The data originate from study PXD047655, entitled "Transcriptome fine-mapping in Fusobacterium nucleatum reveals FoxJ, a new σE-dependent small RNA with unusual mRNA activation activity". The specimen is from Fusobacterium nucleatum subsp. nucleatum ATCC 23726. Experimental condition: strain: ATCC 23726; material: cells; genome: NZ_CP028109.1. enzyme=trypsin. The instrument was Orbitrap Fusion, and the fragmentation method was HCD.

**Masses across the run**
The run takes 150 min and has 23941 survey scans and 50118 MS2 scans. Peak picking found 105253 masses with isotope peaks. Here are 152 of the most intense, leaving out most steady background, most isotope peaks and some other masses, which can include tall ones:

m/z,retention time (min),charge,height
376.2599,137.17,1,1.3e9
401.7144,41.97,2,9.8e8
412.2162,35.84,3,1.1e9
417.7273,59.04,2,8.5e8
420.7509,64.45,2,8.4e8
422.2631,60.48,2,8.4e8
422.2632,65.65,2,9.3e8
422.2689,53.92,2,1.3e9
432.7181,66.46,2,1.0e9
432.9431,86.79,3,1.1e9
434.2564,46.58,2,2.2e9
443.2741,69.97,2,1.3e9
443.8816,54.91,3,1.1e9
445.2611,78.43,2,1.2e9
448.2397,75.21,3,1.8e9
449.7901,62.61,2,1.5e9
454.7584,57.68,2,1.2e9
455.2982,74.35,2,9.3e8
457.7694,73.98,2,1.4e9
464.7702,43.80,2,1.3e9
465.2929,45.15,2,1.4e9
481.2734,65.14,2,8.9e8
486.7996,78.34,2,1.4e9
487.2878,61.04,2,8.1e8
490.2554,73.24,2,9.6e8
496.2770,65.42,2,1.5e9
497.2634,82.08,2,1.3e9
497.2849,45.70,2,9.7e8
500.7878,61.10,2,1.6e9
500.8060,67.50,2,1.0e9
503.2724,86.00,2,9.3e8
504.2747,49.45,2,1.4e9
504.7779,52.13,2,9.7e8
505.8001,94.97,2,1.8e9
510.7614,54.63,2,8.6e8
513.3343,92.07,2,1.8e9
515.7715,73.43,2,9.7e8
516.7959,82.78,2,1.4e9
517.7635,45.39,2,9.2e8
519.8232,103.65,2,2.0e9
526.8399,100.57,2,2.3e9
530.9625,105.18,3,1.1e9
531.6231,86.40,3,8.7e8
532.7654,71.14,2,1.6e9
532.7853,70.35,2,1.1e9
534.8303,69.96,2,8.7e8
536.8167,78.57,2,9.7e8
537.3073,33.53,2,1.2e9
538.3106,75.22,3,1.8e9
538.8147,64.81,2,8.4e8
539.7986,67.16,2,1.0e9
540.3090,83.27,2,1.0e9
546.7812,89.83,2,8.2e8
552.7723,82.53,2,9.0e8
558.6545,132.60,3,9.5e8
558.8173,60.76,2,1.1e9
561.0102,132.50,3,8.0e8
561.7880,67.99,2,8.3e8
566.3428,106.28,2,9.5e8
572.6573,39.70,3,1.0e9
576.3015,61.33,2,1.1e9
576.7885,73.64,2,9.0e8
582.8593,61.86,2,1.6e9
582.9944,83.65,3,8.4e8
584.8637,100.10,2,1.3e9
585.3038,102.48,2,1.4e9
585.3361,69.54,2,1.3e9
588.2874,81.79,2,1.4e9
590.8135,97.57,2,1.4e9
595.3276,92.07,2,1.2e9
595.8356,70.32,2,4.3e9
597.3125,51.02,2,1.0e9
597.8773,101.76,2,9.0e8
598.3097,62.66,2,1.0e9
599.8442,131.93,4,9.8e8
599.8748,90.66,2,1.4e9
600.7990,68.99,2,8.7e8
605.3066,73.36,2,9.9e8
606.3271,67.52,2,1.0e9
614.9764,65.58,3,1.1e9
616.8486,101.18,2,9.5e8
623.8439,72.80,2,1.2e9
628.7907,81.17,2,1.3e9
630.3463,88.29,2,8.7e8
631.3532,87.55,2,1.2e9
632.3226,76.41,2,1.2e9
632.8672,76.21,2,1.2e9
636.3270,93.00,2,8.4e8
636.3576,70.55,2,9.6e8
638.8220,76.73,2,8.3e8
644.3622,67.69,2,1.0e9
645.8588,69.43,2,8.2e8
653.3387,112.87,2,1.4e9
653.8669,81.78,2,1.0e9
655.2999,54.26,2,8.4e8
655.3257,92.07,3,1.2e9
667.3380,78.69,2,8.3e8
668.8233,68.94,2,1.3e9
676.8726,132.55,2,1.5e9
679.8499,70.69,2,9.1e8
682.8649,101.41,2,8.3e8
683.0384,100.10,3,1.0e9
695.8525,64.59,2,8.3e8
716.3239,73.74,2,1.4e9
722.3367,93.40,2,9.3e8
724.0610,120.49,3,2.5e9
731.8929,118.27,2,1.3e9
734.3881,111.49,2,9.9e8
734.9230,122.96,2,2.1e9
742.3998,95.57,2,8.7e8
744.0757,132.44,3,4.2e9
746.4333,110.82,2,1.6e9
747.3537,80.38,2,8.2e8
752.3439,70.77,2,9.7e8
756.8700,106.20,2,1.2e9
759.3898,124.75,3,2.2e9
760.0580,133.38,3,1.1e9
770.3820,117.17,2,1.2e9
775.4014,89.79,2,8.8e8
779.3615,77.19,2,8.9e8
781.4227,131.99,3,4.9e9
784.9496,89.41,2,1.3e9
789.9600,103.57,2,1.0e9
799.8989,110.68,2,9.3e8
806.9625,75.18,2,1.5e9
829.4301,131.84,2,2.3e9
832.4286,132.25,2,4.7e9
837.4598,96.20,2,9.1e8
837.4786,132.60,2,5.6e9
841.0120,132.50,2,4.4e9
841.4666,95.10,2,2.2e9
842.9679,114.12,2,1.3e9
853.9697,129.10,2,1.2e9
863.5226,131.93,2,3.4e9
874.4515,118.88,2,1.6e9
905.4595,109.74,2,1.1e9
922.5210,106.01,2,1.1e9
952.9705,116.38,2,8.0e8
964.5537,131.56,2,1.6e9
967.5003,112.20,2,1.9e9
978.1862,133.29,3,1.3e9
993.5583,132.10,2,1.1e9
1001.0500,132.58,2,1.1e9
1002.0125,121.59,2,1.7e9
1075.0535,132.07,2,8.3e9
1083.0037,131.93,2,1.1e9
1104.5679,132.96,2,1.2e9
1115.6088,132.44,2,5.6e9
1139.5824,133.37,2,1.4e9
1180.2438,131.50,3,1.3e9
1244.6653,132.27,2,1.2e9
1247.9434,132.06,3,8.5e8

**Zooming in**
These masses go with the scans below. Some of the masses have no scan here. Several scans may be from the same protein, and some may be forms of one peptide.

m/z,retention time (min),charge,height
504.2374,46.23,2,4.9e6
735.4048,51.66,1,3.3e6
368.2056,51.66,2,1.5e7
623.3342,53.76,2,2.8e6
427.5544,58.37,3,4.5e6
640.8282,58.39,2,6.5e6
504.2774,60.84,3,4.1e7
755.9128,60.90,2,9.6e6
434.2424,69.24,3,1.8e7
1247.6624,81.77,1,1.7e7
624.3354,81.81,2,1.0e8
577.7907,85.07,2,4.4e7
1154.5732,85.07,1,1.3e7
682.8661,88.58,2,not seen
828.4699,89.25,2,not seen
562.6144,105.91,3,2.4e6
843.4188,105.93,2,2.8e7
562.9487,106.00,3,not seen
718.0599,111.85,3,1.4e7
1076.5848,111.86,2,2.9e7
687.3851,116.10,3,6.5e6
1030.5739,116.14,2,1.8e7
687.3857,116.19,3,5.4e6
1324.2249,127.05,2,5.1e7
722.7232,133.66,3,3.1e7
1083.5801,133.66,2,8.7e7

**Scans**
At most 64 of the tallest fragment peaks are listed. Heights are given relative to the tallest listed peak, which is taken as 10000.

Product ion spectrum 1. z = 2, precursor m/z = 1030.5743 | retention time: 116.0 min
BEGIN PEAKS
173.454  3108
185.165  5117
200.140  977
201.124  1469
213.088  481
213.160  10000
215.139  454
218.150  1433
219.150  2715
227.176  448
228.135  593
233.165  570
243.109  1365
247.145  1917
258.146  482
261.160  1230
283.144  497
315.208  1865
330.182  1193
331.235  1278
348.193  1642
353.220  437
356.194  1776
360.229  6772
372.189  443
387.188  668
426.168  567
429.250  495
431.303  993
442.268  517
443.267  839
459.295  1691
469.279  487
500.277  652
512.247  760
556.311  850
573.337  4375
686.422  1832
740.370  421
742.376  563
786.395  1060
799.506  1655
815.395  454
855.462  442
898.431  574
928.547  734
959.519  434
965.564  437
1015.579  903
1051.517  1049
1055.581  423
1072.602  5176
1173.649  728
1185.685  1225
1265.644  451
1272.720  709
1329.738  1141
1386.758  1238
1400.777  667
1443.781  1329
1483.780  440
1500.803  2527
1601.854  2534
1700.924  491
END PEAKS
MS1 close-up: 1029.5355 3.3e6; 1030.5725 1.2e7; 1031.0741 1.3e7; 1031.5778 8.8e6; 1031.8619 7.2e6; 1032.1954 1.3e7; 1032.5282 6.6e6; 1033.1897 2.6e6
Peptide: VIFVTGGGGSIGSELINQIAK
Reliability: very high, 99%
From: Polysaccharide biosynthesis protein (cap5D, D5RFH5)
Peak labels: 213.160: b2, 360.229: b3, 1072.602: y10, 185.165: a2, 573.337: y5, 219.150: FV-28 internal, 1601.854: b17, 1500.803: y16, 247.145: FV internal, 686.422: y6, 356.194: INQ internal, 459.295: b4, 799.506: y7, 348.193: FVT internal, 201.124: y2-17, 218.150: y2, 243.109: NQ internal, 1443.781: y15, 331.235: y3, 1386.758: y14, 261.160: IF internal, 1185.685: y11, 330.182: FVT-18 internal, 1329.738: y13, 431.303: a4, 200.140: y2-18, 1015.579: y9, 556.311: y5-17, 928.547: y8, 1272.720: y12, 387.188: IGSE internal, 228.135: IN internal, 233.165: IF-28 internal, 442.268: y4-17, 1700.924: y18, 469.279: LINQ internal, 258.146: VTG internal, 227.176: LI internal, 1483.780: y16-17, 1055.581: y10-17

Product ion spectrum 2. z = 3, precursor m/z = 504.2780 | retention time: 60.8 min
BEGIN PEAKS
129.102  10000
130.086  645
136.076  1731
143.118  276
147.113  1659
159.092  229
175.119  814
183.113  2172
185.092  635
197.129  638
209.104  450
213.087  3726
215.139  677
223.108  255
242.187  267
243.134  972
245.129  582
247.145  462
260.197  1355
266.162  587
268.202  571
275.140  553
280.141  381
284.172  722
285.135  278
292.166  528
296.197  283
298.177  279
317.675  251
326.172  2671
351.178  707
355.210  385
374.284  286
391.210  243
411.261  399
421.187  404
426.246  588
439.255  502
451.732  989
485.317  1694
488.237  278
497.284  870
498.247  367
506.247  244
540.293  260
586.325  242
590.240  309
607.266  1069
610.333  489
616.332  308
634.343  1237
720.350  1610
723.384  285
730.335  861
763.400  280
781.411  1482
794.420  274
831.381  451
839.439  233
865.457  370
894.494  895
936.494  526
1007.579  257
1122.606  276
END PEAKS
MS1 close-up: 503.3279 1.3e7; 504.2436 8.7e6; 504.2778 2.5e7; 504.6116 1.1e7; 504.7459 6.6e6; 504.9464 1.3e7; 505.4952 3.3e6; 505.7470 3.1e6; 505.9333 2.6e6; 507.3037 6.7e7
Peptide: YKPDILFHAAAHK
Reliability: very high, 99%
From: Polysaccharide biosynthesis protein (cap5D, D5RFH5)
Peak labels: 129.102: y1-18, 326.172: PDI internal, 136.076: Y immonium, 147.113: y1, 781.411: y7, 634.343: y6, 894.494: y8, 497.284: y5, 284.172: y2, 351.178: HAAA internal, 130.086: y1-17, 426.246: y4, 266.162: y2-18, 275.140: b2-17, 292.166: b2, 439.255: PDIL internal, 610.333: y11^2, 355.210: y3, 280.141: HAA internal, 723.384: PDILFH internal, 1122.606: y10, 1007.579: y9, 317.675: y6^2, 391.210: y7^2, 586.325: PDILF internal

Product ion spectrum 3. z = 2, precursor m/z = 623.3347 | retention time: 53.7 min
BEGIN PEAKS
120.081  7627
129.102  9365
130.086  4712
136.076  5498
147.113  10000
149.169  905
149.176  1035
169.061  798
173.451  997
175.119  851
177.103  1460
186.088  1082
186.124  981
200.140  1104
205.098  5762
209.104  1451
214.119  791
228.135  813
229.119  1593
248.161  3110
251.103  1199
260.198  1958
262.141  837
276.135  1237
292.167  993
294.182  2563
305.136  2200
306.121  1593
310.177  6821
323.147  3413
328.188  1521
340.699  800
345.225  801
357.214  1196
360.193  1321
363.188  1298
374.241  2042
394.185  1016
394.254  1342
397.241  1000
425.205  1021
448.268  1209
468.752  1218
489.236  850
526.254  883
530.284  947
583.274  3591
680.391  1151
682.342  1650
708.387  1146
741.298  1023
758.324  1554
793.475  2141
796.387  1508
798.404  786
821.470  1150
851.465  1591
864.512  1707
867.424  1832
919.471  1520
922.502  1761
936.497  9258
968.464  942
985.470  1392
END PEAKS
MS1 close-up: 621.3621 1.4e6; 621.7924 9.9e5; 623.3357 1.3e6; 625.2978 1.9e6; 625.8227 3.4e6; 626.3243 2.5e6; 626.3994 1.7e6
Peptide: RKYPYLDYK
Reliability: very high, 99%
From: Polysaccharide biosynthesis protein (cap5D, D5RFH5)
Peak labels: 147.113: y1, 129.102: y1-18, 936.497: b7, 310.177: y2, 136.076: Y immonium, 130.086: y1-17, 793.475: a6, 919.471: b7-17, 468.752: b7^2, 448.268: b3, 680.391: a5, 821.470: b6, 708.387: b5, 425.205: y3, 292.167: y2-18, 489.236: PYLD internal, 798.404: y6
Probable co-eluting peptide: FGATANVGYDTK, 2+, precursor 622.30. Ions: 205.098: b2, 248.161: y2, 276.135: b3, 363.188: y3, 526.254: y4, 583.274: y5, 682.342: y6, 796.387: y7, 867.424: y8

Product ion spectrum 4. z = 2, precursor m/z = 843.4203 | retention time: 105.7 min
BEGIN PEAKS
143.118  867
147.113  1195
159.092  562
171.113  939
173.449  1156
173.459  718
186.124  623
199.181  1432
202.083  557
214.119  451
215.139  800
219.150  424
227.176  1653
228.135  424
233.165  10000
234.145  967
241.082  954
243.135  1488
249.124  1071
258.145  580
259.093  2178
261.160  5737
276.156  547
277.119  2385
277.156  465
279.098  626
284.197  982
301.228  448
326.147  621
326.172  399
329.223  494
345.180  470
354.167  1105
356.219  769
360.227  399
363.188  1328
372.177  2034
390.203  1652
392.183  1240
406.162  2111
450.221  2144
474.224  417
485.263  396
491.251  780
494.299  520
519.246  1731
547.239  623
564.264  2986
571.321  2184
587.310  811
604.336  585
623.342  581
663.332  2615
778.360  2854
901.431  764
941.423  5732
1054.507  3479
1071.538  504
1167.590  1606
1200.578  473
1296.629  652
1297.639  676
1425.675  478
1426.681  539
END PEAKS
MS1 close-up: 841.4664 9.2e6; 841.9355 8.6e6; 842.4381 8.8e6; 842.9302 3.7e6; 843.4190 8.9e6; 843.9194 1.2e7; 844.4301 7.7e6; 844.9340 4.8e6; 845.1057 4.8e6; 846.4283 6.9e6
Peptide: LFEELLYDVNSSEK
Reliability: very high, 99%
From: Polysaccharide biosynthesis protein (cap5D, D5RFH5)
Peak labels: 233.165: a2, 261.160: b2, 941.423: y8, 1054.507: y9, 564.264: y5, 778.360: y7, 663.332: y6, 277.119: FE internal, 259.093: EE internal, 450.221: y4, 406.162: FEE internal, 372.177: EEL internal, 519.246: b4, 227.176: LL internal, 390.203: b3, 1167.590: y10, 243.135: EL internal, 199.181: LL-28 internal, 363.188: y3, 392.183: LYD internal, 147.113: y1, 354.167: EEL-18 internal, 249.124: FE-28 internal, 241.082: EE-18 internal, 215.139: EL-28 internal, 491.251: a4, 356.219: ELL internal, 1297.639: y11+i, 1296.629: y11, 279.098: YD internal, 186.124: VN-28 internal, 547.239: y5-17, 258.145: y2-18, 202.083: NS internal, 276.156: y2, 1426.681: y12+i, 1425.675: y12, 345.180: y3-18, 277.156: LY internal, 214.119: VN internal, 485.263: EELL internal

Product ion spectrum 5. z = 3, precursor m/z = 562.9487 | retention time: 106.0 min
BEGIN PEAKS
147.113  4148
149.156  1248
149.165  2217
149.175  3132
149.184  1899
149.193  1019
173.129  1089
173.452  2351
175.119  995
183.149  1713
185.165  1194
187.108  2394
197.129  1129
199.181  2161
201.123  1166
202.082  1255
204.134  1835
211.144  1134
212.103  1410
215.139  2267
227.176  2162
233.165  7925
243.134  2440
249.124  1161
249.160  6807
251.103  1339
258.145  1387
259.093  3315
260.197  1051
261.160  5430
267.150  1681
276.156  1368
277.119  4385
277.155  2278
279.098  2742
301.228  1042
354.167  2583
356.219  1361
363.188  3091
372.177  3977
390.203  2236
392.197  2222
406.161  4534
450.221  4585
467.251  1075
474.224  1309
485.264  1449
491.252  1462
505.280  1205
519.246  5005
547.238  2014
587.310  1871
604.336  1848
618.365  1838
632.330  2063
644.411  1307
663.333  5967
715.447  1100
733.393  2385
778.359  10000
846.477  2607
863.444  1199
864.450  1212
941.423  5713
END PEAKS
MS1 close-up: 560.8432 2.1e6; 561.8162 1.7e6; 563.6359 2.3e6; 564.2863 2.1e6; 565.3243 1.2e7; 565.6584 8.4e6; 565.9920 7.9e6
Peptide: LFEELLYDVNSSEK with an M+1 precursor
Reliability: very high, 99%
From: Polysaccharide biosynthesis protein (cap5D, D5RFH5)
Peak labels: 778.359: y7, 233.165: a2, 663.333: y6, 941.423: y8, 261.160: b2, 519.246: b4, 450.221: y4, 406.161: FEE internal, 147.113: y1, 372.177: EEL internal, 363.188: y3, 354.167: EEL-18 internal, 390.203: b3, 632.330: b5, 547.238: y5-17, 604.336: a5, 491.252: a4, 485.264: EELL internal, 258.145: y2-18, 276.156: y2, 356.219: ELL internal

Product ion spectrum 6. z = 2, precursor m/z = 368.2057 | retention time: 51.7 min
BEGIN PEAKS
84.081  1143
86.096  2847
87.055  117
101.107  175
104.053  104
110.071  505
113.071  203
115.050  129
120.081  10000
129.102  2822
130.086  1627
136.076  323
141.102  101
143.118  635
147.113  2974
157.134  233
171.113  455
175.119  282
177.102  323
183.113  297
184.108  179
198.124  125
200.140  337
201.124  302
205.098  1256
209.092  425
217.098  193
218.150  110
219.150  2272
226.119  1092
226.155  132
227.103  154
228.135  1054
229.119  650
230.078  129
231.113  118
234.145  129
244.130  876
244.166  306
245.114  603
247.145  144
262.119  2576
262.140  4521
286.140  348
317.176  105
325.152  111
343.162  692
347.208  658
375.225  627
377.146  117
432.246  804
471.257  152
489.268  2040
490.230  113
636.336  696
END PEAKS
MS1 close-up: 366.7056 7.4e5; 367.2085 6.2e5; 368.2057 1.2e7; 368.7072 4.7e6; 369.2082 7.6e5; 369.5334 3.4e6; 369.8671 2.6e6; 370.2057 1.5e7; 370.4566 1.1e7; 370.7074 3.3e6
Peptide: VFGGLDK
Reliability: high, 95%
From: Polysaccharide biosynthesis protein (cap5D, D5RFH5)
Peak labels: 120.081: F immonium, 262.140: y2, 147.113: y1, 86.096: L/I immonium, 129.102: y1-18, 262.119: FGG internal, 219.150: a2, 489.268: y5, 130.086: y1-17, 205.098: FG internal, 84.081: K-17 immonium, 228.135: GGL internal, 244.130: y2-18, 432.246: y4, 636.336: y6, 343.162: GGLD internal, 229.119: LD internal, 143.118: GL-28 internal, 375.225: y3, 245.114: y2-17, 171.113: GL internal, 286.140: GLD internal, 177.102: FG-28 internal, 201.124: LD-28 internal, 101.107: K immonium, 471.257: y5-18, 247.145: b2, 115.050: GG internal, 87.055: GG-28 internal

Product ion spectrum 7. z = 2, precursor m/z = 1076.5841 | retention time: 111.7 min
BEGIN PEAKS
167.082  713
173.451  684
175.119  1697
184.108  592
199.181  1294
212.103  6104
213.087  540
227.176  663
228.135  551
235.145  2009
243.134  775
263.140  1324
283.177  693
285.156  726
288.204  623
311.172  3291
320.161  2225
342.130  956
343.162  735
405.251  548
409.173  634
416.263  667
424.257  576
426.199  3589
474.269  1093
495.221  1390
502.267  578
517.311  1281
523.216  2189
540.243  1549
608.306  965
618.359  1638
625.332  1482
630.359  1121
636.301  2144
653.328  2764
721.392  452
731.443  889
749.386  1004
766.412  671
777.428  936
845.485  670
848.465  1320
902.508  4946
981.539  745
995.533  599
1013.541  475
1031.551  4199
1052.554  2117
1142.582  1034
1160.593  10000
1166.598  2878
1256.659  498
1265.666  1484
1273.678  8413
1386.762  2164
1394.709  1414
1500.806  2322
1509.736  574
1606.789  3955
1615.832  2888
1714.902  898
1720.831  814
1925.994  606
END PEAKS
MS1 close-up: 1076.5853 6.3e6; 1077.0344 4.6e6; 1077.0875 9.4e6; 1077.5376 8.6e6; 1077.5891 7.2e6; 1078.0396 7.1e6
Peptide: ILPNVDNLIEEGNLTTQLR
Reliability: very high, 99%
From: Polysaccharide biosynthesis protein (cap5D, D5RFH5)
Peak labels: 1160.593: y10, 1273.678: y11, 212.103: PN internal, 902.508: y8, 1031.551: y9, 426.199: PNVD internal, 311.172: PNV internal, 1615.832: y14, 653.328: PNVDNL internal, 1500.806: y13, 1386.762: y12, 175.119: y1, 618.359: y5, 540.243: PNVDN internal, 199.181: a2, 517.311: y4, 1142.582: y10-18, 749.386: b7-17, 1714.902: y15, 731.443: y6, 243.134: IE internal, 343.162: DNL internal, 285.156: GNL internal, 766.412: b7, 845.485: y7, 416.263: y3, 227.176: b2, 288.204: y2, 1925.994: y17, 184.108: PN-28 internal, 424.257: LPNV internal, 228.135: NL internal, 1256.659: y11-17, 1013.541: y9-18
Probable co-eluting peptide: YVGLNPDEVNGFAFGVGIER, 2+, precursor 1077.03. Ions: 263.140: b2, 320.161: b3, 474.269: y4, 630.359: y6, 777.428: y7, 848.465: y8, 995.533: y9, 1052.554: y10, 1166.598: y11, 1265.666: y12, 1394.709: y13, 1509.736: y14, 1606.789: y15, 1720.831: y16

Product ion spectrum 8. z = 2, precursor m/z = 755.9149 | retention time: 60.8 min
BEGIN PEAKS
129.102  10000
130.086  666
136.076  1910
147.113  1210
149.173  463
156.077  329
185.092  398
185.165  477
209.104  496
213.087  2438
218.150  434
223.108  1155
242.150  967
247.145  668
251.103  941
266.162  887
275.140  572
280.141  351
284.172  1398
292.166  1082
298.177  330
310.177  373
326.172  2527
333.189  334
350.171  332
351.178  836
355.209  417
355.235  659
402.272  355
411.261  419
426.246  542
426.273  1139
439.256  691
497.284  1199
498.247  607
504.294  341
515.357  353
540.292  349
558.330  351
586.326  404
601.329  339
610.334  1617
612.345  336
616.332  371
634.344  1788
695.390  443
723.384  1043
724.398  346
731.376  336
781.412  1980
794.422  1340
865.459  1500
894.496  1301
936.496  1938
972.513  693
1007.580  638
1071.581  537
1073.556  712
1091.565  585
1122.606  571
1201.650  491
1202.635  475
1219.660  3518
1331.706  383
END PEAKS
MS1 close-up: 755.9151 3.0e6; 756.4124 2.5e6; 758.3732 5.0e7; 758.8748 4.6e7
Same neutral mass as scan 2, in a different charge state and at about the same time. Shared peaks include that scan's y4, y5, y6, y7, y8, y9, y10 and y11^2.
Peptide: YKPDILFHAAAHK
Reliability: very high, 99%
From: Polysaccharide biosynthesis protein (cap5D, D5RFH5)
Peak labels: 129.102: y1-18, 1219.660: y11, 326.172: PDI internal, 781.412: y7, 136.076: Y immonium, 634.344: y6, 610.334: y11^2, 284.172: y2, 894.496: y8, 147.113: y1, 497.284: y5, 292.166: b2, 723.384: PDILFH internal, 266.162: y2-18, 351.178: HAAA internal, 439.256: PDIL internal, 130.086: y1-17, 1007.580: y9, 275.140: b2-17, 1122.606: y10, 426.246: y4, 1201.650: y11-18, 1202.635: y11-17, 355.209: y3, 586.326: PDILF internal, 280.141: HAA internal, 504.294: y9^2, 601.329: y11-18^2

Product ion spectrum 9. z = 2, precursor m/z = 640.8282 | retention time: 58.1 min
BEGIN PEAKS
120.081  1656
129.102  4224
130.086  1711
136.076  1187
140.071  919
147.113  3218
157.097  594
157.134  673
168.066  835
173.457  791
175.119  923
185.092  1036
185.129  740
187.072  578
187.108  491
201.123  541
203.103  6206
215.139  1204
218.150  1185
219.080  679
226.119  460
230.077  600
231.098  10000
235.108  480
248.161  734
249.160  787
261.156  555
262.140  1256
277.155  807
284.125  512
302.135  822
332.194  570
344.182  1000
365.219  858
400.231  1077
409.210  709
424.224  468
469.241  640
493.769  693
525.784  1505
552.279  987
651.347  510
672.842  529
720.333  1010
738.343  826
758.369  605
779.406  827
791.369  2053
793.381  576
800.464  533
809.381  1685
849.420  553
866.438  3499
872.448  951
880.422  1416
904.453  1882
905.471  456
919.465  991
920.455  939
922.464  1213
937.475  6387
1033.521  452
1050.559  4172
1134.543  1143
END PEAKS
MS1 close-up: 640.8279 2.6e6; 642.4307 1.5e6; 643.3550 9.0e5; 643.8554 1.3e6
Peptide: TEIASVRDFDK
Reliability: very high, 99%
From: Polysaccharide biosynthesis protein (cap5D, D5RFH5)
Peak labels: 231.098: b2, 937.475: y8, 203.103: a2, 129.102: y1-18, 1050.559: y9, 866.438: y7, 147.113: y1, 130.086: y1-17, 120.081: F immonium, 525.784: y9^2, 262.140: y2, 1134.543: b10, 344.182: b3, 919.465: y8-18, 872.448: b8, 920.455: y8-17, 779.406: y6, 185.129: IA internal, 409.210: y3, 157.134: IA-28 internal, 469.241: y8^2, 187.108: SV internal

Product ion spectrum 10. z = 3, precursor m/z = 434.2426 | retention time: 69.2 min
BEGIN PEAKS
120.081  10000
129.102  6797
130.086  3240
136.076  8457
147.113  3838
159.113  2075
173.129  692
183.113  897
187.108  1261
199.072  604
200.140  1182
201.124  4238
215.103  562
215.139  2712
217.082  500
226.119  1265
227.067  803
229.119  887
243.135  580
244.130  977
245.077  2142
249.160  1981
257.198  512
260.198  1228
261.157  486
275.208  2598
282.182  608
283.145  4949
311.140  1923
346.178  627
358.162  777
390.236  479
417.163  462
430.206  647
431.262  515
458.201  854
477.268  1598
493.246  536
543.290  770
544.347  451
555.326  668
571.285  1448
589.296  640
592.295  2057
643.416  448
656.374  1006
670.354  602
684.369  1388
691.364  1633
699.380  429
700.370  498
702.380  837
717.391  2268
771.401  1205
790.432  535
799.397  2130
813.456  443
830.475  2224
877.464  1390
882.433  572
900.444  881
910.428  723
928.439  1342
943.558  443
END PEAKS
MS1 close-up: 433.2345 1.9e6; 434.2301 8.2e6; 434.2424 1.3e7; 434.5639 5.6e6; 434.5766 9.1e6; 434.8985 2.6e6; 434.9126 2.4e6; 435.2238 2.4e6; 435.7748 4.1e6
Peptide: LEDLLGRDEIK
Reliability: very high, 99%
From: Polysaccharide biosynthesis protein (cap5D, D5RFH5)
Peak labels: 129.102: y1-18, 147.113: y1, 130.086: y1-17, 215.139: a2, 717.391: y6, 830.475: y7, 260.198: y2, 358.162: b3, 243.135: b2, 700.370: y6-17, 943.558: y8, 813.456: y7-17, 699.380: y6-18
Probable co-eluting peptide: FYISVVDSDKK, 3+, precursor 434.23. Ions: 275.208: y2, 311.140: b2, 390.236: y3, 477.268: y4, 592.295: y5, 691.364: y6, 790.432: y7, 877.464: y8

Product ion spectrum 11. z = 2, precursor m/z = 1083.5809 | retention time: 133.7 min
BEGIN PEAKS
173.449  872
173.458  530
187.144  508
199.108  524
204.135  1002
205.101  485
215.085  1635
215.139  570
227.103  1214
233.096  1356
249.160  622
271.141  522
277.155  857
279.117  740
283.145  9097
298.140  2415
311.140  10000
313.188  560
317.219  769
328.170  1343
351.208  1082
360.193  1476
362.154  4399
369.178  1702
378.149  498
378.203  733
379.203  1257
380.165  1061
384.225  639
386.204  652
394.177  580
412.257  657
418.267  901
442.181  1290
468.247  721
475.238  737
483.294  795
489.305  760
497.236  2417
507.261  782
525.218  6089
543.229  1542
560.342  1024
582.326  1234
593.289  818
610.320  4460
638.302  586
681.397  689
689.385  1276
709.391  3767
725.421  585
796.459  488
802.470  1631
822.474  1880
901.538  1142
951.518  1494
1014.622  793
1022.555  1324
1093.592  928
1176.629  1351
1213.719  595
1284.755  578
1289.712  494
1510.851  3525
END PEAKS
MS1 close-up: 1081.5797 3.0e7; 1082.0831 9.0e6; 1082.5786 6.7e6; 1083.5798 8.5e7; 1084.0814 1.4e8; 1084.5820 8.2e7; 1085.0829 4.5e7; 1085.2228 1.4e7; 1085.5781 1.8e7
Peptide: YFMTIPEAAQLVIEAATIGK
Reliability: very high, 99%
From: Polysaccharide biosynthesis protein (cap5D, D5RFH5)
Peak labels: 311.140: b2, 283.145: a2, 525.218: b4-18, 610.320: PEAAQL internal, 362.154: FMT-18 internal, 1510.851: y15, 497.236: PEAAQ internal, 298.140: PEA internal, 369.178: PEAA internal, 215.085: MT-18 internal, 802.470: y8, 543.229: b4, 233.096: MT internal, 442.181: b3, 689.385: y7, 227.103: PE internal, 901.538: y9, 380.165: FMT internal, 560.342: y6, 204.135: y2, 418.267: y4, 1014.622: y10, 317.219: y3, 489.305: y5, 279.117: FM internal, 412.257: AQLV internal, 384.225: AAQL internal, 1213.719: y12, 638.302: b5-18, 1284.755: y13, 215.139: TI internal, 313.188: AQL internal, 199.108: PE-28 internal, 271.141: AAQ internal, 187.144: TI-28 internal, 205.101: MT-28 internal

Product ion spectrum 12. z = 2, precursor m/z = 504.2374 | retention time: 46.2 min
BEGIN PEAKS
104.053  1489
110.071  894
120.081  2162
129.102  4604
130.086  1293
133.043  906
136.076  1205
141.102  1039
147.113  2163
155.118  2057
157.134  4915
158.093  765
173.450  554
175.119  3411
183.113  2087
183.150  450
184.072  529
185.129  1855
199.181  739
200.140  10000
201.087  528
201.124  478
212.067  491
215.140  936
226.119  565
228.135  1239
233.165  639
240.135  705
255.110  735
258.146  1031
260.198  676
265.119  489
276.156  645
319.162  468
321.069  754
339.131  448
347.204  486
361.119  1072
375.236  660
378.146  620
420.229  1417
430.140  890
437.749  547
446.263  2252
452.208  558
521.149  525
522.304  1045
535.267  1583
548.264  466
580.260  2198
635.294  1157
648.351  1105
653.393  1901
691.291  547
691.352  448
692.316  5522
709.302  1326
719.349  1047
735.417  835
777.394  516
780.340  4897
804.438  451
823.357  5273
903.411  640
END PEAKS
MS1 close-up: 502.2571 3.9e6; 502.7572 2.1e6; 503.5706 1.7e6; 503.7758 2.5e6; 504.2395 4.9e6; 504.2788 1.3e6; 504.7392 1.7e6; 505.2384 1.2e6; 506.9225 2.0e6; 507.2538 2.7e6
Peptide: NIAEC(cam)C(cam)LK
Reliability: very high, 99%
From: Polysaccharide biosynthesis protein (cap5D, D5RFH5)
Peak labels: 200.140: a2, 780.340: y6, 129.102: y1-18, 580.260: y4, 147.113: y1, 420.229: y3, 709.302: y5, 130.086: y1-17, 228.135: b2, 361.119: AEC(cam) internal, 133.043: C(cam) immonium, 260.198: y2, 691.291: y5-18, 521.149: AEC(cam)C(cam) internal
Probable co-eluting peptide: ALMGSNMQR, 2+, precursor 504.24. Ions: 175.119: y1, 185.129: b2, 548.264: y4, 635.294: y5, 692.316: y6, 823.357: y7

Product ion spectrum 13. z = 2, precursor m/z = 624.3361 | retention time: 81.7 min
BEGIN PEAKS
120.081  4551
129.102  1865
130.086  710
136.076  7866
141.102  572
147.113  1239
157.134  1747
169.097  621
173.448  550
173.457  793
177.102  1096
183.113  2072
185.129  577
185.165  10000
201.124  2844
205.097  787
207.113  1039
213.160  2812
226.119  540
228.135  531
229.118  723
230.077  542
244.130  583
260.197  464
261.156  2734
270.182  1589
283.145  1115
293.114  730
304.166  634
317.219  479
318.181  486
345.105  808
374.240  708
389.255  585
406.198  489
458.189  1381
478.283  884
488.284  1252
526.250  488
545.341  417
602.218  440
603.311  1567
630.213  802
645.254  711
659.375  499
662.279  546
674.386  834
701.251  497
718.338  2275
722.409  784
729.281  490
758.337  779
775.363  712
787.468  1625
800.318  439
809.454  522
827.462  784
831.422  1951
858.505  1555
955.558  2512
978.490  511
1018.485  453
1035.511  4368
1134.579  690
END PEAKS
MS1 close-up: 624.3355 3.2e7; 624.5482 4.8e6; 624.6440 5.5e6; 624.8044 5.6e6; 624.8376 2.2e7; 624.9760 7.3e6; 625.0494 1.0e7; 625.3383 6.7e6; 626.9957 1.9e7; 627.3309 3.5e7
Peptide: IVGFLDDNINK
Reliability: very high, 99%
From: Polysaccharide biosynthesis protein (cap5D, D5RFH5)
Peak labels: 185.165: a2, 120.081: F immonium, 1035.511: y9, 201.124: LD-28 internal, 213.160: b2, 261.156: y2, 718.338: y6, 831.422: y7, 129.102: y1-18, 270.182: b3, 603.311: y5, 458.189: LDDN internal, 488.284: y4, 147.113: y1, 177.102: GF-28 internal, 345.105: DDN internal, 205.097: GF internal, 229.118: LD internal, 130.086: y1-17, 374.240: y3, 1134.579: y10, 304.166: VGF internal, 244.130: y2-17, 230.077: DN internal, 228.135: NI internal, 978.490: y8, 318.181: GFL internal, 1018.485: y9-17

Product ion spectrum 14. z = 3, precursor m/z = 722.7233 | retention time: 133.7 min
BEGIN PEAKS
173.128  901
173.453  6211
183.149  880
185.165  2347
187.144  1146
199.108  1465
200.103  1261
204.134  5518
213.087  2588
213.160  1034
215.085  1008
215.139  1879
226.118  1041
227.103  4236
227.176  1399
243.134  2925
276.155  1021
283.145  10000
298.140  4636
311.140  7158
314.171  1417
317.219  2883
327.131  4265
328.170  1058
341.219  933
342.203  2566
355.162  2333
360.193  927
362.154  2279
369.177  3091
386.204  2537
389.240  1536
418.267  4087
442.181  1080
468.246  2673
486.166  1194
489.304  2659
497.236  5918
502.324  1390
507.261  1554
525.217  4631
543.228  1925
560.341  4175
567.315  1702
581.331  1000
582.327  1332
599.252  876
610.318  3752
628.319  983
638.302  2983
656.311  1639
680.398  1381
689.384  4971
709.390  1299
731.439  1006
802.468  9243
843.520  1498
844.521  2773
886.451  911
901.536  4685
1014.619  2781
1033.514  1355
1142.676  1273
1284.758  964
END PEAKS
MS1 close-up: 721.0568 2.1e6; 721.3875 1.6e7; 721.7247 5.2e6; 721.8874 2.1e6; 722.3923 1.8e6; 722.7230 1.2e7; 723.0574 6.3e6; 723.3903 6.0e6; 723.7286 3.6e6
The same neutral mass as scan 11, in a different charge state and at about the same time. Shared peaks include scan 11's y4, y5, y6, y7, y8, y9, y10 and y13.
Peptide: YFMTIPEAAQLVIEAATIGK
Reliability: very high, 99%
From: Polysaccharide biosynthesis protein (cap5D, D5RFH5)
Peak labels: 283.145: a2, 802.468: y8, 311.140: b2, 497.236: PEAAQ internal, 204.134: y2, 689.384: y7, 901.536: y9, 298.140: PEA internal, 525.217: b4-18, 227.103: PE internal, 560.341: y6, 418.267: y4, 610.318: PEAAQL internal, 369.177: PEAA internal, 638.302: b5-18, 243.134: IE internal, 317.219: y3, 1014.619: y10, 489.304: y5, 342.203: VIE internal, 185.165: LV-28 internal, 543.228: b4, 215.139: TI internal, 656.311: b5, 199.108: PE-28 internal, 314.171: IEA internal, 1142.676: y11, 200.103: AQ internal, 187.144: TI-28 internal, 442.181: b3, 213.160: LV internal, 628.319: a5, 1284.758: y13, 341.219: QLV internal

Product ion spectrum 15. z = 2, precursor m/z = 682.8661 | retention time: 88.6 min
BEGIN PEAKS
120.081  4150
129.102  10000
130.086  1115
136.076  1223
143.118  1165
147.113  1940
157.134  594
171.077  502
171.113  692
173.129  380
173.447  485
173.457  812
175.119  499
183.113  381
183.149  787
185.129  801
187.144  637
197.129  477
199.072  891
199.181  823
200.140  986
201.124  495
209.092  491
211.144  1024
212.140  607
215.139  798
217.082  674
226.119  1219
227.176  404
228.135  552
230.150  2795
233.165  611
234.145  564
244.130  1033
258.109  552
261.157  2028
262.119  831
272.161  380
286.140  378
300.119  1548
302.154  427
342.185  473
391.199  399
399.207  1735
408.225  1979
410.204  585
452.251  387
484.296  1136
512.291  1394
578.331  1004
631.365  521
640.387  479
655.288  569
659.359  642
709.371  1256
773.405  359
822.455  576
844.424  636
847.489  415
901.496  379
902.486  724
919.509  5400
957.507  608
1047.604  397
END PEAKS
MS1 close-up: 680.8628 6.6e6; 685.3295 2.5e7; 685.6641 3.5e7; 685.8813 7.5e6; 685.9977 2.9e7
Peptide: DLQKLDMLFNK
Reliability: high, 90%
From: a variant or close relative of Polysaccharide biosynthesis protein (cap5D, D5RFH5)
Peak labels: 129.102: y1-18, 120.081: F immonium, 261.157: y2, 408.225: y3, 147.113: y1, 130.086: y1-17, 244.130: y2-17, 844.424: b7, 957.507: b8, 201.124: a2, 391.199: y3-17

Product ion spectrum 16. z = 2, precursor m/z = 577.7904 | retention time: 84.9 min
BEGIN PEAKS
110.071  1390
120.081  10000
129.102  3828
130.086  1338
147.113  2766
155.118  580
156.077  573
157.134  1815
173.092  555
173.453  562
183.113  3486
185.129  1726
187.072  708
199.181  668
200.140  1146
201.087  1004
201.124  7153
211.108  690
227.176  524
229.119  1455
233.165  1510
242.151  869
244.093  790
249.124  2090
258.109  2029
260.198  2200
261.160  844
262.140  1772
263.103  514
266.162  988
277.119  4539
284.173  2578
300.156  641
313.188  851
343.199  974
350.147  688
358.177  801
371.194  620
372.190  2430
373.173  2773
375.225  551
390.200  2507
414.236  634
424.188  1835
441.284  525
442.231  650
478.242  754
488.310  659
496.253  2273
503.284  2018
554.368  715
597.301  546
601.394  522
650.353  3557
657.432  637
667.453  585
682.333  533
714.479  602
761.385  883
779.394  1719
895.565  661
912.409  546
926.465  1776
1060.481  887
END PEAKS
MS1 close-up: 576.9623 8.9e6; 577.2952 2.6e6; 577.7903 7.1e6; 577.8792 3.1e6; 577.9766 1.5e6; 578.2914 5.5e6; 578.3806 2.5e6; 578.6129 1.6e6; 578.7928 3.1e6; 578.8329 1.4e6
Peptide: EVFEFIQDK
Reliability: very high, 99%
From: Polysaccharide biosynthesis protein (cap5D, D5RFH5)
Peak labels: 120.081: F immonium, 201.124: a2, 277.119: FE internal, 129.102: y1-18, 650.353: y5, 373.173: y3-17, 147.113: y1, 390.200: y3, 372.190: y3-18, 249.124: FE-28 internal, 503.284: y4, 424.188: FEF internal, 926.465: y7, 262.140: y2, 779.394: y6, 233.165: FI-28 internal, 229.119: b2, 130.086: y1-17, 761.385: y6-18, 242.151: IQ internal, 261.160: FI internal, 358.177: b3-18, 244.093: QD internal, 211.108: b2-18
Probable co-eluting peptide: IAAEGLIFDEATPDHK, 3+, precursor 576.29. Ions: 185.129: b2, 284.173: y2, 442.231: b5, 496.253: y4, 597.301: y5, 912.409: y8

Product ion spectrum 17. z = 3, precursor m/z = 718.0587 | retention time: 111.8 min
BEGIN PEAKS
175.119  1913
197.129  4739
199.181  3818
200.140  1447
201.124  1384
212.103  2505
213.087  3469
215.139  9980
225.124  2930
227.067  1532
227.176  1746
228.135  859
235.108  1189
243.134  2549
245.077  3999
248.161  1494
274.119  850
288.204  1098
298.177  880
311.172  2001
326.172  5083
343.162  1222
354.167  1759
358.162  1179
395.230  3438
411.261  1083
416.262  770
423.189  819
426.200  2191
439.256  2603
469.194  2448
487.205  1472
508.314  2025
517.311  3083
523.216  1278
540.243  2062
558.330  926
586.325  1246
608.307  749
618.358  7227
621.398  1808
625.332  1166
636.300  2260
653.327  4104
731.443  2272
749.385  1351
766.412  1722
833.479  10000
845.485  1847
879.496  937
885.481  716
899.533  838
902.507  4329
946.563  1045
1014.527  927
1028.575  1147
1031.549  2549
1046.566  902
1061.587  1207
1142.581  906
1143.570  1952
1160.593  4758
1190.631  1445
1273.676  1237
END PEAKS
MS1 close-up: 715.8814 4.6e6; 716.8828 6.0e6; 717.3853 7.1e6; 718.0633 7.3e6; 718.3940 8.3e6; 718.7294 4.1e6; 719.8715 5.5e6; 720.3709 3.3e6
Same neutral mass as scan 7, in a different charge state and at about the same time. Shared peaks include that scan's y4, y5, y6, y7, y8, y9, y10 and y11.
Peptide: ILPNVDNLIEEGNLTTQLR
Reliability: very high, 99%
From: Polysaccharide biosynthesis protein (cap5D, D5RFH5)
Peak labels: 618.358: y5, 1160.593: y10, 902.507: y8, 653.327: PNVDNL internal, 199.181: a2, 517.311: y4, 1031.549: y9, 731.443: y6, 426.200: PNVD internal, 540.243: PNVDN internal, 311.172: PNV internal, 1143.570: y10-17, 175.119: y1, 845.485: y7, 227.176: b2, 766.412: b7, 749.385: b7-17, 1273.676: y11, 343.162: DNL internal, 288.204: y2, 879.496: b8, 1014.527: y9-17, 1142.581: y10-18, 416.262: y3, 885.481: y8-17
Probable co-eluting peptide: EIEDIPDILFTK, 2+, precursor 716.88. Ions: 243.134: b2, 248.161: y2, 395.230: y3, 487.205: b4, 508.314: y4, 621.398: y5, 833.479: y7, 946.563: y8, 1061.587: y9, 1190.631: y10

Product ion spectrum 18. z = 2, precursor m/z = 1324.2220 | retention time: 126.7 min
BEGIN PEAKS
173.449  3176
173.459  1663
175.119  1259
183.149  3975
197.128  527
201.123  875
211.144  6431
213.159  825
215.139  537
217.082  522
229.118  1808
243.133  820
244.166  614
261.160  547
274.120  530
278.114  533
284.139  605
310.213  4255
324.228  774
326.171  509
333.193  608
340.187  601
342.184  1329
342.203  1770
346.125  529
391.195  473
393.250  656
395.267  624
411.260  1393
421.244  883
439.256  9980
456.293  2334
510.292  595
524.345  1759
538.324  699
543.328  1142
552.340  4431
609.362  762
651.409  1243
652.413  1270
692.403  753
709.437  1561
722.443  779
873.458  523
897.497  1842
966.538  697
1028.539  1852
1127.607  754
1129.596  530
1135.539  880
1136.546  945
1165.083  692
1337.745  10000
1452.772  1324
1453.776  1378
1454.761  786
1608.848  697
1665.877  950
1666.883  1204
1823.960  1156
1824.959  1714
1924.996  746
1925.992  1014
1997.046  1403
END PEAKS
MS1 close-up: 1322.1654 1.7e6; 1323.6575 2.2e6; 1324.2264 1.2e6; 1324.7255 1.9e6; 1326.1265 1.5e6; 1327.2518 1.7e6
Peptide: no reliable match

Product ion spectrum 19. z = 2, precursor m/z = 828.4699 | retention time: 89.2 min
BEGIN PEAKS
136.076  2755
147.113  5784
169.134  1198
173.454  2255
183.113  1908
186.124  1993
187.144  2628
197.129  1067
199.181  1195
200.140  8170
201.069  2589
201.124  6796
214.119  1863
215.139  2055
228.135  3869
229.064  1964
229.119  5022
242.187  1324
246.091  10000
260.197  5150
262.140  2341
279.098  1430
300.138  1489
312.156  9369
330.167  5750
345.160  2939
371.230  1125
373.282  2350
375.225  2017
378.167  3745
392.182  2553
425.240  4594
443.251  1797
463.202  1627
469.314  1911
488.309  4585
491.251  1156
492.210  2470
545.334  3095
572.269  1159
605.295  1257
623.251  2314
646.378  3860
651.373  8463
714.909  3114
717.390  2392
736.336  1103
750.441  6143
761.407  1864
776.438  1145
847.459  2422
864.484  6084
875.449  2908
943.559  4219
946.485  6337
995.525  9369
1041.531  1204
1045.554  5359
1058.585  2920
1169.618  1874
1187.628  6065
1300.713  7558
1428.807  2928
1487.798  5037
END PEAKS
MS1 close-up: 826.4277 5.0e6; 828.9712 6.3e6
Compared with scan 10, this peptide measures about 355.22 Da heavier. Shared peaks include scan 10's y1, y2, y6 and y8.
Peptide: NIKLEDLLGRDEIK
Reliability: very high, 99%
From: Polysaccharide biosynthesis protein (cap5D, D5RFH5)
Peak labels: 200.140: a2, 1300.713: y11, 1187.628: y10, 147.113: y1, 260.197: y2, 943.559: y8, 228.135: b2, 714.909: y12^2, 1428.807: y12, 1058.585: y9, 717.390: y6, 469.314: b4, 1169.618: y10-18, 242.187: y2-18, 371.230: y3-18

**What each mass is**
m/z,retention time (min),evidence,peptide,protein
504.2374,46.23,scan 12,NIAEC(cam)C(cam)LK,cap5D
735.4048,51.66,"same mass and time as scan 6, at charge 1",VFGGLDK,cap5D
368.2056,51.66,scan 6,VFGGLDK,cap5D
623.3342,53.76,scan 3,RKYPYLDYK,cap5D
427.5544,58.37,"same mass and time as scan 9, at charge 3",TEIASVRDFDK,cap5D
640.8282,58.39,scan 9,TEIASVRDFDK,cap5D
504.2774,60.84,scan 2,YKPDILFHAAAHK,cap5D
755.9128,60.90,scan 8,YKPDILFHAAAHK,cap5D
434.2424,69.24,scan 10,LEDLLGRDEIK,cap5D
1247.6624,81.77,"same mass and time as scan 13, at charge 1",IVGFLDDNINK,cap5D
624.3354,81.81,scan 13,IVGFLDDNINK,cap5D
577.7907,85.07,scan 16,EVFEFIQDK,cap5D
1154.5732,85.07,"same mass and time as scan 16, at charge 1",EVFEFIQDK,cap5D
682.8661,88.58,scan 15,DLQKLDMLFNK,a variant or close relative of cap5D
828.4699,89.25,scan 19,NIKLEDLLGRDEIK,cap5D
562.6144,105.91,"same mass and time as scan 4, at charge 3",LFEELLYDVNSSEK,cap5D
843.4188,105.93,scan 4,LFEELLYDVNSSEK,cap5D
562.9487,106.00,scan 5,LFEELLYDVNSSEK with an M+1 precursor,cap5D
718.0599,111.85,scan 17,ILPNVDNLIEEGNLTTQLR,cap5D
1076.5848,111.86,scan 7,ILPNVDNLIEEGNLTTQLR,cap5D
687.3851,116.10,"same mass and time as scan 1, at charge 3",VIFVTGGGGSIGSELINQIAK,cap5D
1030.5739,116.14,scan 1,VIFVTGGGGSIGSELINQIAK,cap5D
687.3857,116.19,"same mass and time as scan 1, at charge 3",VIFVTGGGGSIGSELINQIAK,cap5D
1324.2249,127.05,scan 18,no label,-
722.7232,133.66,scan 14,YFMTIPEAAQLVIEAATIGK,cap5D
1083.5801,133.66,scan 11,YFMTIPEAAQLVIEAATIGK,cap5D

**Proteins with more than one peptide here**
- Scans 1, 2, 3, 4, 5, 6, 7, 8, 9, 10, 11, 12, 13, 14, 15, 16, 17 and 19: 14 peptides of Polysaccharide biosynthesis protein (cap5D, D5RFH5) or of its close relatives.